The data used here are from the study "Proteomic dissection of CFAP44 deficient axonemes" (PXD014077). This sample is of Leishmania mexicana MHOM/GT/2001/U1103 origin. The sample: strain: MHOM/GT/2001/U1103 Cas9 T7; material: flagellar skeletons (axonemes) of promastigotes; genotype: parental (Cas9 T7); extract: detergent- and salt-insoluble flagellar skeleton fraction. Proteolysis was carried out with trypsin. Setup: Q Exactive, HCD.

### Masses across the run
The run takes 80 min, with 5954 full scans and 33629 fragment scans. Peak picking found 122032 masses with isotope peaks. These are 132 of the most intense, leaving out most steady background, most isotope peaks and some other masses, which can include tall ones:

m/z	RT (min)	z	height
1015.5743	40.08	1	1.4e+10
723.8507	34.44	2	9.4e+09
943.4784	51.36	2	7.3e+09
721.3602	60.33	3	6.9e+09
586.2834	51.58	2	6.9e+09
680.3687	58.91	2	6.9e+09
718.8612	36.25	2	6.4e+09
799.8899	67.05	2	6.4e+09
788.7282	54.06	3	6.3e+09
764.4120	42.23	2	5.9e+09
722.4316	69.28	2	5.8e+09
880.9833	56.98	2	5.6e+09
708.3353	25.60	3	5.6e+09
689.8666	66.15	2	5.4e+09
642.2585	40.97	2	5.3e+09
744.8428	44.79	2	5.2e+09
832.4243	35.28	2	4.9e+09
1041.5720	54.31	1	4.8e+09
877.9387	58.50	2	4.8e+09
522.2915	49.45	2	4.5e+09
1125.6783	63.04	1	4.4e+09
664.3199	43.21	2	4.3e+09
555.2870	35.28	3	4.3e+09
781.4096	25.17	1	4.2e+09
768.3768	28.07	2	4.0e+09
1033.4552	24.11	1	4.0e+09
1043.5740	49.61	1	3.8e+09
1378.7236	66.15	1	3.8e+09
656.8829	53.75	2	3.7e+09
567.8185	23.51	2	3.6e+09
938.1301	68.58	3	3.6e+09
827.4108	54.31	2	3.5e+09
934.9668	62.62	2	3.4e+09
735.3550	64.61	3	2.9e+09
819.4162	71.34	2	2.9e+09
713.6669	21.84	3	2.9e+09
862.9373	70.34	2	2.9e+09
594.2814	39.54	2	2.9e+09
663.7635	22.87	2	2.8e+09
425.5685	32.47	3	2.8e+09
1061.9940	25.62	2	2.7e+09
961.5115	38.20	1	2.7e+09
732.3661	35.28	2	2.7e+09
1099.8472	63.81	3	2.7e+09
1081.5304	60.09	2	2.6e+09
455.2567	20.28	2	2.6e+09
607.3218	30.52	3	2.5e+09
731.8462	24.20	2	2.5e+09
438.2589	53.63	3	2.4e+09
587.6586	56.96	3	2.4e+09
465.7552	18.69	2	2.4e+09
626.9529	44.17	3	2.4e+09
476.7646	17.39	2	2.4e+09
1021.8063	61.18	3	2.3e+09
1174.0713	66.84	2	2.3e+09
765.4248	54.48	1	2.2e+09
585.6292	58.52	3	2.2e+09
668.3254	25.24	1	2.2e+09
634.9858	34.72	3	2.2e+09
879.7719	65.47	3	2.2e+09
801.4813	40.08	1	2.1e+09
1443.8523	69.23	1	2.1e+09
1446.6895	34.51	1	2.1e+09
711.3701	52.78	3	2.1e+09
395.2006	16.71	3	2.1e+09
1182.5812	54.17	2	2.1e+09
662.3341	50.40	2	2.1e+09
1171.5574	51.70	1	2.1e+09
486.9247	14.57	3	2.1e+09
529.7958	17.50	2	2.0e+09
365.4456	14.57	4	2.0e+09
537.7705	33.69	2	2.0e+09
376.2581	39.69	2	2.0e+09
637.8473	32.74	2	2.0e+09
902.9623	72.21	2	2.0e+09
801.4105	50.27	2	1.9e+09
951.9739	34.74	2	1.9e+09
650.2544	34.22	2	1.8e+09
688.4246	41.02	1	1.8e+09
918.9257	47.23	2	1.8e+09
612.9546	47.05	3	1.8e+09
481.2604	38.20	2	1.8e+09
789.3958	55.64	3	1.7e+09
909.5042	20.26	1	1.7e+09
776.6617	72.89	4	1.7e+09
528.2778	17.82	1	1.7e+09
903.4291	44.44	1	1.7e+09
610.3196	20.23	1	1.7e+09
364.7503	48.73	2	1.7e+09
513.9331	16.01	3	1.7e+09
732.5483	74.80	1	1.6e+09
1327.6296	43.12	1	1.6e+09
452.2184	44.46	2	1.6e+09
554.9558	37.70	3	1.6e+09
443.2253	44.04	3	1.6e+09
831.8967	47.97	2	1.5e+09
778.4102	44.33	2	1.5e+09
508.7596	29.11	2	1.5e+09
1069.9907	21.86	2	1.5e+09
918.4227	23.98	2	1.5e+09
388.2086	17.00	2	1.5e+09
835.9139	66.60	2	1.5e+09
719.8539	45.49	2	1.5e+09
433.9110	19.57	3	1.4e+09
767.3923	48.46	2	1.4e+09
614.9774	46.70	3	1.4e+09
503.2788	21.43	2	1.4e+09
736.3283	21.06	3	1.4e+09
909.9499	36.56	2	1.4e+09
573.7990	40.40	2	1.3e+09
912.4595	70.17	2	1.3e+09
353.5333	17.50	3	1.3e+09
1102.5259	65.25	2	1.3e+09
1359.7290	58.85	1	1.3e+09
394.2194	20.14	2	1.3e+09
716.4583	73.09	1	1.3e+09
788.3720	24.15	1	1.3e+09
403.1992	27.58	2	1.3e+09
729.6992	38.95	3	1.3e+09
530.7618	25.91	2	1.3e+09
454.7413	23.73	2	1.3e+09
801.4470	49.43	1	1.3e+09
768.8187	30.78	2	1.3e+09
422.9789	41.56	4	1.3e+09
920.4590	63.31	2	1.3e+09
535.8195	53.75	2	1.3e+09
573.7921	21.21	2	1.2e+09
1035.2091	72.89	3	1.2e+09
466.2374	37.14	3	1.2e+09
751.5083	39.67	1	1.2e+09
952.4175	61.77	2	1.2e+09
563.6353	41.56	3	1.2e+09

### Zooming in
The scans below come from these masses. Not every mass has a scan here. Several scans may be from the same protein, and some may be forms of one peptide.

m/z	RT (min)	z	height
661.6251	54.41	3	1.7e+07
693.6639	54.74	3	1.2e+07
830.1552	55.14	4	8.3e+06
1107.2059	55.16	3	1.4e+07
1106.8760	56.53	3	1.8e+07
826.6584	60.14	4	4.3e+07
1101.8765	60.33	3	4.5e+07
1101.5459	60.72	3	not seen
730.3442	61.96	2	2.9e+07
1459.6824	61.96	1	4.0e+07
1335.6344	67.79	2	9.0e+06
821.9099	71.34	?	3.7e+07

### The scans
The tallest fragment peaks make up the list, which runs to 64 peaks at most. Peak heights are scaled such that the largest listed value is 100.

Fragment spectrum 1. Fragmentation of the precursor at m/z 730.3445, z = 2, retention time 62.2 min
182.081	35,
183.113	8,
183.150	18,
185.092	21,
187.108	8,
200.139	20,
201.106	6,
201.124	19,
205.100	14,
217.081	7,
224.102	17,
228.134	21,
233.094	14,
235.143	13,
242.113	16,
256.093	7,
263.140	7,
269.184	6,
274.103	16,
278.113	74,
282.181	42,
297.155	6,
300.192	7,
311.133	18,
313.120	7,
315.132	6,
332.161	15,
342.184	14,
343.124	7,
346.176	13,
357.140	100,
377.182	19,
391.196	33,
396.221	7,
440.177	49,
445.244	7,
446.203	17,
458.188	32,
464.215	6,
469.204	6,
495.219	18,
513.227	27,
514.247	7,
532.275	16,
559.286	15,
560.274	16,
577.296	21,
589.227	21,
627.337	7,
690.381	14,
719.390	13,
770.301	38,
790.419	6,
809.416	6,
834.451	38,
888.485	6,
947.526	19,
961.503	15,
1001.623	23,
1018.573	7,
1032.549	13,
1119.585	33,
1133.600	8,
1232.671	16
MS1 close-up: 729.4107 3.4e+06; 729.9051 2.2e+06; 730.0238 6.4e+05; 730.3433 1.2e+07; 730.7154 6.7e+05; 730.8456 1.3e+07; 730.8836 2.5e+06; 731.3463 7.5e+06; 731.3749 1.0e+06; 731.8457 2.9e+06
Annotated peaks: b3-H2O+ 282.18, y7+ 770.30, y1+ 182.08, b5+ 577.30, b2+ 201.12, b5-NH3+ 560.27, b5-H2O+ 559.29, b6+ 690.38, b2-H2O+ 183.11, b4-H2O+ 445.24, b3+ 300.19, y2+ 313.12
Peptide call: LSVYNIPSGDTMY, probability 99%
From: STOP axonemal protein (LMXM_24_1980, E9AX44)

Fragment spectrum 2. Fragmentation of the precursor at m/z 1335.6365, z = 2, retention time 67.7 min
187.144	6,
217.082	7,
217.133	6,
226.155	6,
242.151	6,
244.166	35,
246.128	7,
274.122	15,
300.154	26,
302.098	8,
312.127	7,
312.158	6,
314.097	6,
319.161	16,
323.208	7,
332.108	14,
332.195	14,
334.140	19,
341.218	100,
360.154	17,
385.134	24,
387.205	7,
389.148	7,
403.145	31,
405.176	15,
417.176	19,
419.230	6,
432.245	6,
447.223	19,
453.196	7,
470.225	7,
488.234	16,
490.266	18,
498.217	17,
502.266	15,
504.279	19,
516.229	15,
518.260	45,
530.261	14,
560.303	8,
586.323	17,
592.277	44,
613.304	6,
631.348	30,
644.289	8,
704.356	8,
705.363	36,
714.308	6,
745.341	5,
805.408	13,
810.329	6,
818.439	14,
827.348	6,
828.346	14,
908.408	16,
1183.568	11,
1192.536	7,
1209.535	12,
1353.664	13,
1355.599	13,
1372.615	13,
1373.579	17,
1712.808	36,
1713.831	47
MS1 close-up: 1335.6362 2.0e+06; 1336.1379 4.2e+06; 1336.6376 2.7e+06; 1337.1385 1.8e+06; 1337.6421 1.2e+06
Annotated peaks: y3+ 341.22, y15+ 1712.81, y2+ 244.17, b4+ 403.15, b4-H2O+ 385.13, y4+ 504.28, internal-PFDG 417.18, internal-PFD 360.15, b5-H2O+ 498.22, a5+ 488.23, b5+ 516.23, b8-NH3+ 828.35, internal-PFDGI 530.26, internal-DDT 332.11, y7+ 805.41, y12+ 1353.66, y10+ 1183.57, b6+ 644.29, y6+ 704.36, b3+ 302.10, y3-H2O+ 323.21, internal-DDT-H2O 314.10, y2-H2O+ 226.16, b8-H2O+ 827.35
Peptide call: ADDTLQNSLPFDGITNYTAEYPPK, probability 99%
From: STOP axonemal protein (LMXM_24_1980, E9AX44)

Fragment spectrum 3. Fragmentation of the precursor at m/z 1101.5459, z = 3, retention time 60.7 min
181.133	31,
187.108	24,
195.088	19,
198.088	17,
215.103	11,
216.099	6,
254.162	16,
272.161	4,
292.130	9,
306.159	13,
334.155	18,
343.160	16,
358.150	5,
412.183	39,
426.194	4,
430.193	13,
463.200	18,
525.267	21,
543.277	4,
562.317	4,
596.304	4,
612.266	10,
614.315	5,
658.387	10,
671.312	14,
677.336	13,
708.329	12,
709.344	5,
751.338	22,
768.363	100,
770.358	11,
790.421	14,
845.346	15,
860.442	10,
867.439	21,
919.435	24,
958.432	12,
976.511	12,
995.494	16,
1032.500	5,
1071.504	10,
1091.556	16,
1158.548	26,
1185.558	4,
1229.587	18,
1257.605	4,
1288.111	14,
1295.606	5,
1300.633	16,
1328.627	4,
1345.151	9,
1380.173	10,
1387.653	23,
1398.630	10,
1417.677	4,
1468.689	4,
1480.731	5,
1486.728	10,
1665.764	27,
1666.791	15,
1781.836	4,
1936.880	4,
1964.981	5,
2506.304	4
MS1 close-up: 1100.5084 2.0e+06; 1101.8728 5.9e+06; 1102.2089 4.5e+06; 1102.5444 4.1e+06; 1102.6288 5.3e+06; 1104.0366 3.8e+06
Annotated peaks: y6+ 768.36, b4-H2O+ 412.18, y9+ 1158.55, a2+ 187.11, y12+ 1387.65, y6-NH3+ 751.34, y7+ 867.44, b5-H2O+ 525.27, y10+ 1229.59, internal-QS-H2O 198.09, b3+ 343.16, y11+ 1300.63, y8+ 995.49, y22++ 1288.11, y5+ 671.31, y2+ 306.16, b4+ 430.19, b2+ 215.10, y24++ 1380.17, y13+ 1486.73, internal-YQ 292.13, internal-QS 216.10, b6+ 614.32, internal-SIA 272.16, y3-NH3+ 426.19, b5+ 543.28, b6-H2O+ 596.30
Peptide call: DVQSIALPENRDFQTTVSAAYQVPPMHMR isolated at M+1, probability 99%
From: STOP axonemal protein (LMXM_24_1980, E9AX44)

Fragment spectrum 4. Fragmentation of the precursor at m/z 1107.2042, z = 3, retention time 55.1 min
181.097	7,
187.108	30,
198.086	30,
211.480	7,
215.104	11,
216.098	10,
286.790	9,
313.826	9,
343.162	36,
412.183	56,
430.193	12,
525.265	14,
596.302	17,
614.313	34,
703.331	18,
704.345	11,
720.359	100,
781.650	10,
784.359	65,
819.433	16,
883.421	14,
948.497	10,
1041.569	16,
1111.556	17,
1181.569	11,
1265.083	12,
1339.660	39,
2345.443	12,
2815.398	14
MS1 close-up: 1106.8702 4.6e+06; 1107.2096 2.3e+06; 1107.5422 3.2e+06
Annotated peaks: y6-CH4SO+ 720.36, y6+ 784.36, b4-H2O+ 412.18, b12+ 1339.66, b3+ 343.16, b6+ 614.31, internal-QS-H2O 198.09, a2+ 187.11, b6-H2O+ 596.30, y7-CH4SO+ 819.43, b5-H2O+ 525.27, y7+ 883.42, b4+ 430.19, b2+ 215.10, internal-QS 216.10
Peptide call: DVQSIALPEN[+0.9840]RDFQTTVSAAYQVPPM[+15.9949]HMR isolated at M+1, probability 50% / DVQSIALPENRDFQTTVSAAYQVPPM[+15.9949]HMR isolated at M+2, probability 10% / DVQSIALPENRDFQTTVSAAYQVPPMHM[+15.9949]R isolated at M+2, probability 10% / DVQSIALPENRDFQTTVSAAYQ[+0.9840]VPPM[+15.9949]HMR isolated at M+1, probability 5%
From: STOP axonemal protein (LMXM_24_1980, E9AX44)

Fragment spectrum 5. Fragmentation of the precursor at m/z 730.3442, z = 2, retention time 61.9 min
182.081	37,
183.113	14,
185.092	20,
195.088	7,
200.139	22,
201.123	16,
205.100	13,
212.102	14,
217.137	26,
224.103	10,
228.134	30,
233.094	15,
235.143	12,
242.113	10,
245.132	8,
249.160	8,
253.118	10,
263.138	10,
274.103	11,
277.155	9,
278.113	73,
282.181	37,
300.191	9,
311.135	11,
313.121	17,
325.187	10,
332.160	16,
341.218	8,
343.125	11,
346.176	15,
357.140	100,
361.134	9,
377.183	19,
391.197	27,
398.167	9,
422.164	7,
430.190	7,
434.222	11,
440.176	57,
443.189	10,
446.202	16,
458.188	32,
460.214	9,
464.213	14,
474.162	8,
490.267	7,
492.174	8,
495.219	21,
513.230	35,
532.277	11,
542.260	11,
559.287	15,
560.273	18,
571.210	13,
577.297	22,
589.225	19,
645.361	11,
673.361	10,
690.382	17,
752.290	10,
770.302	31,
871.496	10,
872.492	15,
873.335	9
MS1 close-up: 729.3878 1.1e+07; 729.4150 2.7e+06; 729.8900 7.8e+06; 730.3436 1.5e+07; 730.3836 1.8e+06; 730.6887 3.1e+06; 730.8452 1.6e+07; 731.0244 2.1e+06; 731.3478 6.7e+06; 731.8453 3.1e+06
The same precursor as scan 1 and at about the same time. Recurring here: scan 1's b2+, b3+, b5+, b6+, y1+, y2+ and y7+.
Annotated peaks: internal-PSGD 357.14, b3-H2O+ 282.18, y1+ 182.08, internal-PSGDT 458.19, y7+ 770.30, internal-YNI 391.20, b5+ 577.30, internal-VYN 377.18, internal-PSGDTM 589.23, b5-NH3+ 560.27, y2+ 313.12, b6+ 690.38, b2+ 201.12, b5-H2O+ 559.29, internal-SVYN 464.21, b2-H2O+ 183.11, internal-GDT 274.10, internal-PSG-H2O 224.10, internal-NIP 325.19, internal-PSG 242.11, b6-NH3+ 673.36, y7-H2O+ 752.29, internal-SGDT 361.13, b3+ 300.19, internal-VYNI 490.27
Peptide call: LSVYNIPSGDTMY, probability 99%
From: STOP axonemal protein (LMXM_24_1980, E9AX44)

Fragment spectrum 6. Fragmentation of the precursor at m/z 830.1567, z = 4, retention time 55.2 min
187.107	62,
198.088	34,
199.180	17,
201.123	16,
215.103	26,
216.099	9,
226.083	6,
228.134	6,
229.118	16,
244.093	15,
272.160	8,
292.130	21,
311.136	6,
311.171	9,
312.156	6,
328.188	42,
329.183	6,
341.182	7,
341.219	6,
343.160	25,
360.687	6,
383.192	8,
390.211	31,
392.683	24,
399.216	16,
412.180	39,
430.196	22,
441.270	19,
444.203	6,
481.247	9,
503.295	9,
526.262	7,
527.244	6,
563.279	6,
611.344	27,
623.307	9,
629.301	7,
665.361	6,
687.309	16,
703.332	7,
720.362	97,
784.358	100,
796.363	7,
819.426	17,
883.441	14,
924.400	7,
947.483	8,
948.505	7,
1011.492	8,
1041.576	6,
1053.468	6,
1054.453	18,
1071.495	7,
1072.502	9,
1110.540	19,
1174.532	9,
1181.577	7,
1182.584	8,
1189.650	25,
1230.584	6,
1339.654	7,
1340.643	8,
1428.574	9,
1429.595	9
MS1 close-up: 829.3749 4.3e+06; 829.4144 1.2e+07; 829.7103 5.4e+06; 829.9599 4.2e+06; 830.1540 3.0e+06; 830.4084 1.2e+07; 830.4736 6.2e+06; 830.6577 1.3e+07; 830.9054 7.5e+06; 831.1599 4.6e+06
Annotated peaks: y6+ 784.36, y6-CH4SO+ 720.36, a2+ 187.11, b4-H2O+ 412.18, b2+ 215.10, b3+ 343.16, y6++ 392.68, b4+ 430.20, y7-CH4SO+ 819.43, y5+ 687.31, y7+ 883.44, internal-QSI-H2O 311.17, y10++ 623.31, y9+ 1174.53, internal-SIA 272.16, y8+ 1011.49, y12-CH4SO+ 1339.65, y6-CH4SO++ 360.69, internal-QSI 329.18
Peptide call: DVQSIALPENRDFQTTVSAAYQVPPMHM[+15.9949]R, probability 50% / DVQSIALPENRDFQTTVSAAYQVPPM[+15.9949]HMR, probability 40%
Localization is not certain.
From: STOP axonemal protein (LMXM_24_1980, E9AX44)

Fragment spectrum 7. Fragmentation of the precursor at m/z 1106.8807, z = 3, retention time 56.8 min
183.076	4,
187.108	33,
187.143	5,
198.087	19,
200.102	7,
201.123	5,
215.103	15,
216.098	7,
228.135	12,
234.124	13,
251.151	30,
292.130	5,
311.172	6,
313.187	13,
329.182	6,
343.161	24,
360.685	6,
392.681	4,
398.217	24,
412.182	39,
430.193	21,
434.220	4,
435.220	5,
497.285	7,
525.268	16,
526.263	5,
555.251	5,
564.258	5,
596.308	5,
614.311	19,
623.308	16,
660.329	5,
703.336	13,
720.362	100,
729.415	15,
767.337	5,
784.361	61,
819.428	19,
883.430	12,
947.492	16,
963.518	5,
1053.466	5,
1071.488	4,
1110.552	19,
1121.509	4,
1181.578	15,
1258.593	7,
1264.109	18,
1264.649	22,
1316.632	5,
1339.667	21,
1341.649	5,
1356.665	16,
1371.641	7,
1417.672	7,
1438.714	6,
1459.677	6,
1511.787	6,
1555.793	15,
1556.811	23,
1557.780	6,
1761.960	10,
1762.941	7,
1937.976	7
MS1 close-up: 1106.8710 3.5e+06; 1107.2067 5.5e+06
Annotated peaks: y6-CH4SO+ 720.36, y6+ 784.36, b4-H2O+ 412.18, a2+ 187.11, b3+ 343.16, y12-CH4SO+ 1339.67, b4+ 430.19, b6+ 614.31, y9-CH4SO+ 1110.55, y7-CH4SO+ 819.43, b5-H2O+ 525.27, y8-CH4SO+ 947.49, y5-CH4SO+ 623.31, b2+ 215.10, y7+ 883.43, y6-CH4SO++ 360.69, internal-QSI 329.18, internal-QSI-H2O 311.17, y6-NH3+ 767.34, y11+ 1316.63, b6-H2O+ 596.31, y6++ 392.68
Peptide call: DVQSIALPENRDFQTTVSAAYQVPPM[+15.9949]HMR isolated at M+1, probability 45% / DVQSIALPENRDFQTTVSAAYQVPPMHM[+15.9949]R isolated at M+1, probability 40%
Localization is not certain.
From: STOP axonemal protein (LMXM_24_1980, E9AX44)

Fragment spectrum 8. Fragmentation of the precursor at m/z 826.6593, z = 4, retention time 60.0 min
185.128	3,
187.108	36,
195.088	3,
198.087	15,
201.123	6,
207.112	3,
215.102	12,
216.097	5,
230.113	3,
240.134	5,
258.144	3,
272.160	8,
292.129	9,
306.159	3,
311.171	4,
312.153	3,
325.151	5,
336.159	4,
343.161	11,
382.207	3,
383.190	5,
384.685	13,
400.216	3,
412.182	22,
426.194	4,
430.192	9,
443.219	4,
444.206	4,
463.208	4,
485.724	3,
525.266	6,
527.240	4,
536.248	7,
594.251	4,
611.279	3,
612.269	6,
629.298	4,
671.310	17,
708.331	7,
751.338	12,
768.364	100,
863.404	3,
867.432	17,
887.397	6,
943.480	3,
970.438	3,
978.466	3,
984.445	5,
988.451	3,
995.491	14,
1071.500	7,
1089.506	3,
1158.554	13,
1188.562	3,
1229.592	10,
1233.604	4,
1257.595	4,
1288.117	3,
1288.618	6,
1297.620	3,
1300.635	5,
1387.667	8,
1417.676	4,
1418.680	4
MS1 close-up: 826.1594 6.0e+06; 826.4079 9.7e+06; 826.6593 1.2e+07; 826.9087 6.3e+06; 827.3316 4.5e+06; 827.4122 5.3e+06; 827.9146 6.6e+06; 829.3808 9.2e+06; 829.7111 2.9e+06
Annotated peaks: y6+ 768.36, a2+ 187.11, b4-H2O+ 412.18, y7+ 867.43, y5+ 671.31, internal-QS-H2O 198.09, y8+ 995.49, y6++ 384.69, y9+ 1158.55, y6-NH3+ 751.34, b2+ 215.10, b3+ 343.16, y10+ 1229.59, internal-YQ 292.13, b4+ 430.19, internal-SIA 272.16, y12+ 1387.67, internal-PENRD 612.27, b5-H2O+ 525.27, internal-SI 201.12, y22++ 13C 1288.62, internal-QS 216.10, internal-VSA-H2O 240.13, y11+ 1300.64, b3-H2O+ 325.15, internal-PPMHM 594.25, y3+ 443.22, y3-NH3+ 426.19, y5++ 336.16, internal-VSA 258.14, y8-NH3+ 978.47, y22++ 1288.12, internal-QSIA 400.22, internal-QT 230.11, internal-IA 185.13, y2+ 306.16
Peptide call: DVQSIALPENRDFQTTVSAAYQVPPMHMR isolated at M+2, probability 90% / DVQSIALPEN[+0.9840]RDFQTTVSAAYQVPPMHMR isolated at M+1, probability 5%
Deamidation and a 13C precursor both add about 1 Da.
From: STOP axonemal protein (LMXM_24_1980, E9AX44)

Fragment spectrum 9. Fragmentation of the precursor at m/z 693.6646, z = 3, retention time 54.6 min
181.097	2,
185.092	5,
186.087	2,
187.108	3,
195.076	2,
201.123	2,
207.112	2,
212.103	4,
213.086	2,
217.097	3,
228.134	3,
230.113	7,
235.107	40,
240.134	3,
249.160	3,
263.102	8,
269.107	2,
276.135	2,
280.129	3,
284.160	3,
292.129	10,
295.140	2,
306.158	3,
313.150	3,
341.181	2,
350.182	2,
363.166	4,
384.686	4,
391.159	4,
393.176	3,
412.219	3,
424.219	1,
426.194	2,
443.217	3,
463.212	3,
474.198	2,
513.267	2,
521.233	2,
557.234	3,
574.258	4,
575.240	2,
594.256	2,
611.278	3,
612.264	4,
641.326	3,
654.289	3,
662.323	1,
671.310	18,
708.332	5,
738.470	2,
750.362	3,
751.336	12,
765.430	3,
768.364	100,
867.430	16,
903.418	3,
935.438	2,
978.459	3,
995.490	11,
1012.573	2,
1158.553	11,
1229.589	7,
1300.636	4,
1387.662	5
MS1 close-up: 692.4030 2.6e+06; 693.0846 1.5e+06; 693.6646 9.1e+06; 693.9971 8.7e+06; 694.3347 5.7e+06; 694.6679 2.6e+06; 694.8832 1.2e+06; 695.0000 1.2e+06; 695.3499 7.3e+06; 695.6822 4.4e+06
Annotated peaks: y6+ 768.36, a2+ 235.11, y5+ 671.31, y7+ 867.43, y6-NH3+ 751.34, y8+ 995.49, y9+ 1158.55, internal-YQ 292.13, b2+ 263.10, internal-QT 230.11, y10+ 1229.59, y12+ 1387.66, b3+ 391.16, y6++ 384.69, y4+ 574.26, y11+ 1300.64, internal-QT-H2O 212.10, a3+ 363.17, y8-NH3+ 978.46, y3+ 443.22, internal-VS 187.11, internal-SAAY 393.18, y2+ 306.16, internal-PPMH 463.21, internal-QV 228.13, y5-NH3+ 654.29, b9-H2O+ 903.42, y4-NH3+ 557.23, y3-NH3+ 426.19, b4-H2O+ 474.20, internal-MH 269.11, internal-FQ 276.14, internal-TV 201.12, b5-H2O+ 575.24
Peptide call: DFQTTVSAAYQVPPMHMR, probability 99%
From: STOP axonemal protein (LMXM_24_1980, E9AX44)

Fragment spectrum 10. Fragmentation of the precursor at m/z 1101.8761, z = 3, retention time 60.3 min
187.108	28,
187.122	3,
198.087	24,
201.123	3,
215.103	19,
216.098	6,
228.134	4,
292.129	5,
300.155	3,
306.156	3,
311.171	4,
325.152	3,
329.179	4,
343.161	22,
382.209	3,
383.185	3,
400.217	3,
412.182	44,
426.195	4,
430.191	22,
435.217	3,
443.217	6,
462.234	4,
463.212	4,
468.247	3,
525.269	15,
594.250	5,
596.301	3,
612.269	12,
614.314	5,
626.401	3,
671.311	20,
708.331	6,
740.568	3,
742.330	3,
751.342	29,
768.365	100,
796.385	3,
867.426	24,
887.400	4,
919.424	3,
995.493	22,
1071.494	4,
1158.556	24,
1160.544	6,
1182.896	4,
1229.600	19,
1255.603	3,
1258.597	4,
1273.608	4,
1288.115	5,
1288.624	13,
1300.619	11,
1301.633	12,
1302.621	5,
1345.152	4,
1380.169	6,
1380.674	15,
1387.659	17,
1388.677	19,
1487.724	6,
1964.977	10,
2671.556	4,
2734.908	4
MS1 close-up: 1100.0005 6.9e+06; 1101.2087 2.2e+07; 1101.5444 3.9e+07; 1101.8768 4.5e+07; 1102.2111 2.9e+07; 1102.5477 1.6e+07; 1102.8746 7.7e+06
Annotated peaks: y6+ 768.37, b4-H2O+ 412.18, y6-NH3+ 751.34, a2+ 187.11, internal-QS-H2O 198.09, y9+ 1158.56, y7+ 867.43, b4+ 430.19, y8+ 995.49, b3+ 343.16, y5+ 671.31, y10+ 1229.60, b2+ 215.10, y12+ 1387.66, y24++ 13C 1380.67, b5-H2O+ 525.27, y22++ 13C 1288.62, y11+ 13C 1301.63, internal-PENRD 612.27, y11+ 1300.62, y3+ 443.22, internal-QS 216.10, y24++ 1380.17, b6+ 614.31, internal-YQ 292.13, y22++ 1288.12, internal-PPMHM 594.25, internal-VQ 228.13, internal-QSI-H2O 311.17, internal-PPMH 463.21, internal-QSI 329.18, internal-AYQV 462.23, y3-NH3+ 426.20, b6-H2O+ 596.30, internal-QSIA 400.22, y2+ 306.16, internal-SI 201.12, b3-H2O+ 325.15
Peptide call: DVQSIALPENRDFQTTVSAAYQVPPMHMR isolated at M+2, probability 65% / DVQSIALPEN[+0.9840]RDFQTTVSAAYQVPPMHMR isolated at M+1, probability 25% / DVQSIALPENRDFQ[+0.9840]TTVSAAYQVPPMHMR isolated at M+1, probability 10%
Deamidation and a 13C precursor both add about 1 Da.
From: STOP axonemal protein (LMXM_24_1980, E9AX44)

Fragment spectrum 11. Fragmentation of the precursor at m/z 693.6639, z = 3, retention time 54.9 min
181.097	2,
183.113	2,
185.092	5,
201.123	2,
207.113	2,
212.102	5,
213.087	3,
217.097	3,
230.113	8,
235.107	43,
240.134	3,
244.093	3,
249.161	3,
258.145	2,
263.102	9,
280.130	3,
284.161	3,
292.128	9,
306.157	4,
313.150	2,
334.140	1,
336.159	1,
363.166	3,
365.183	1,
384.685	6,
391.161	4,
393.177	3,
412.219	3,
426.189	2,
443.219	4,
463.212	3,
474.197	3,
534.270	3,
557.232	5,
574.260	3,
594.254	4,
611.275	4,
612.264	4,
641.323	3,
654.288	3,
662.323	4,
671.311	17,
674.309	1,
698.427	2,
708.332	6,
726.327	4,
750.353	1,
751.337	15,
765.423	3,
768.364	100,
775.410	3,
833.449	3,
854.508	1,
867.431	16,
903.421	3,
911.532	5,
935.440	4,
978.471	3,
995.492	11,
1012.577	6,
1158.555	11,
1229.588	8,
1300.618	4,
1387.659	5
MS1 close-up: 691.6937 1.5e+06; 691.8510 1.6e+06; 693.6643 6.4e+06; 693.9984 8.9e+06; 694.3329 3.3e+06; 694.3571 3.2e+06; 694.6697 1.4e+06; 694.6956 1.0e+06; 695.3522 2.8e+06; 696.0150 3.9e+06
The same precursor as scan 9 and at about the same time. Shared peaks include that scan's y6+, y6++, y7+, y8+, y9+, y10+, y11+ and y12+.
Annotated peaks: y6+ 768.36, a2+ 235.11, y5+ 671.31, y7+ 867.43, y6-NH3+ 751.34, y8+ 995.49, y9+ 1158.56, b2+ 263.10, internal-YQ 292.13, internal-QT 230.11, y10+ 1229.59, y6++ 384.69, y12+ 1387.66, internal-QT-H2O 212.10, y4-NH3+ 557.23, y3+ 443.22, b3+ 391.16, internal-PPMHM 594.25, y2+ 306.16, y11+ 1300.62, y4+ 574.26, a3+ 363.17, internal-PPMH 463.21, internal-VSA-H2O 240.13, y5-NH3+ 654.29, b9-H2O+ 903.42, b4-H2O+ 474.20, y8-NH3+ 978.47, internal-SAAY 393.18, y3-NH3+ 426.19, internal-VSA 258.15, internal-TV 201.12, internal-TV-H2O 183.11, y5++ 336.16, b6-H2O+ 674.31
Peptide call: DFQTTVSAAYQVPPMHMR, probability 99%
From: STOP axonemal protein (LMXM_24_1980, E9AX44)

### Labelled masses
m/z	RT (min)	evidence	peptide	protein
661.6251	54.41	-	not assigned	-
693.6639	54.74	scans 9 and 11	DFQTTVSAAYQVPPMHMR	STOP axonemal protein (E9AX44)
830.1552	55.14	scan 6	DVQSIALPENRDFQTTVSAAYQVPPMHM[+15.9949]R (site uncertain)	STOP axonemal protein (E9AX44)
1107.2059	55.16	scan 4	DVQSIALPEN[+0.9840]RDFQTTVSAAYQVPPM[+15.9949]HMR isolated at M+1 (modification uncertain)	STOP axonemal protein (E9AX44)
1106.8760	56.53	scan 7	DVQSIALPENRDFQTTVSAAYQVPPM[+15.9949]HMR isolated at M+1 (site uncertain)	STOP axonemal protein (E9AX44)
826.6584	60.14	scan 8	DVQSIALPENRDFQTTVSAAYQVPPMHMR isolated at M+2	STOP axonemal protein (E9AX44)
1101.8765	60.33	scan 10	DVQSIALPENRDFQTTVSAAYQVPPMHMR isolated at M+2 (uncertain)	STOP axonemal protein (E9AX44)
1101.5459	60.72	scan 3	DVQSIALPENRDFQTTVSAAYQVPPMHMR isolated at M+1	STOP axonemal protein (E9AX44)
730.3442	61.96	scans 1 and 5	LSVYNIPSGDTMY	STOP axonemal protein (E9AX44)
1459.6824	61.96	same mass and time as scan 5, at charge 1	LSVYNIPSGDTMY	STOP axonemal protein (E9AX44)
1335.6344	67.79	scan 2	ADDTLQNSLPFDGITNYTAEYPPK	STOP axonemal protein (E9AX44)
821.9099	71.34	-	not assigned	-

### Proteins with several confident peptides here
- Scans 1, 2, 3, 4, 5, 6, 7, 8, 9, 10 and 11: 4 peptides of STOP axonemal protein (LMXM_24_1980, E9AX44). These scans cover residues 171-194, 205-233 and 254-266 of its 266 residues.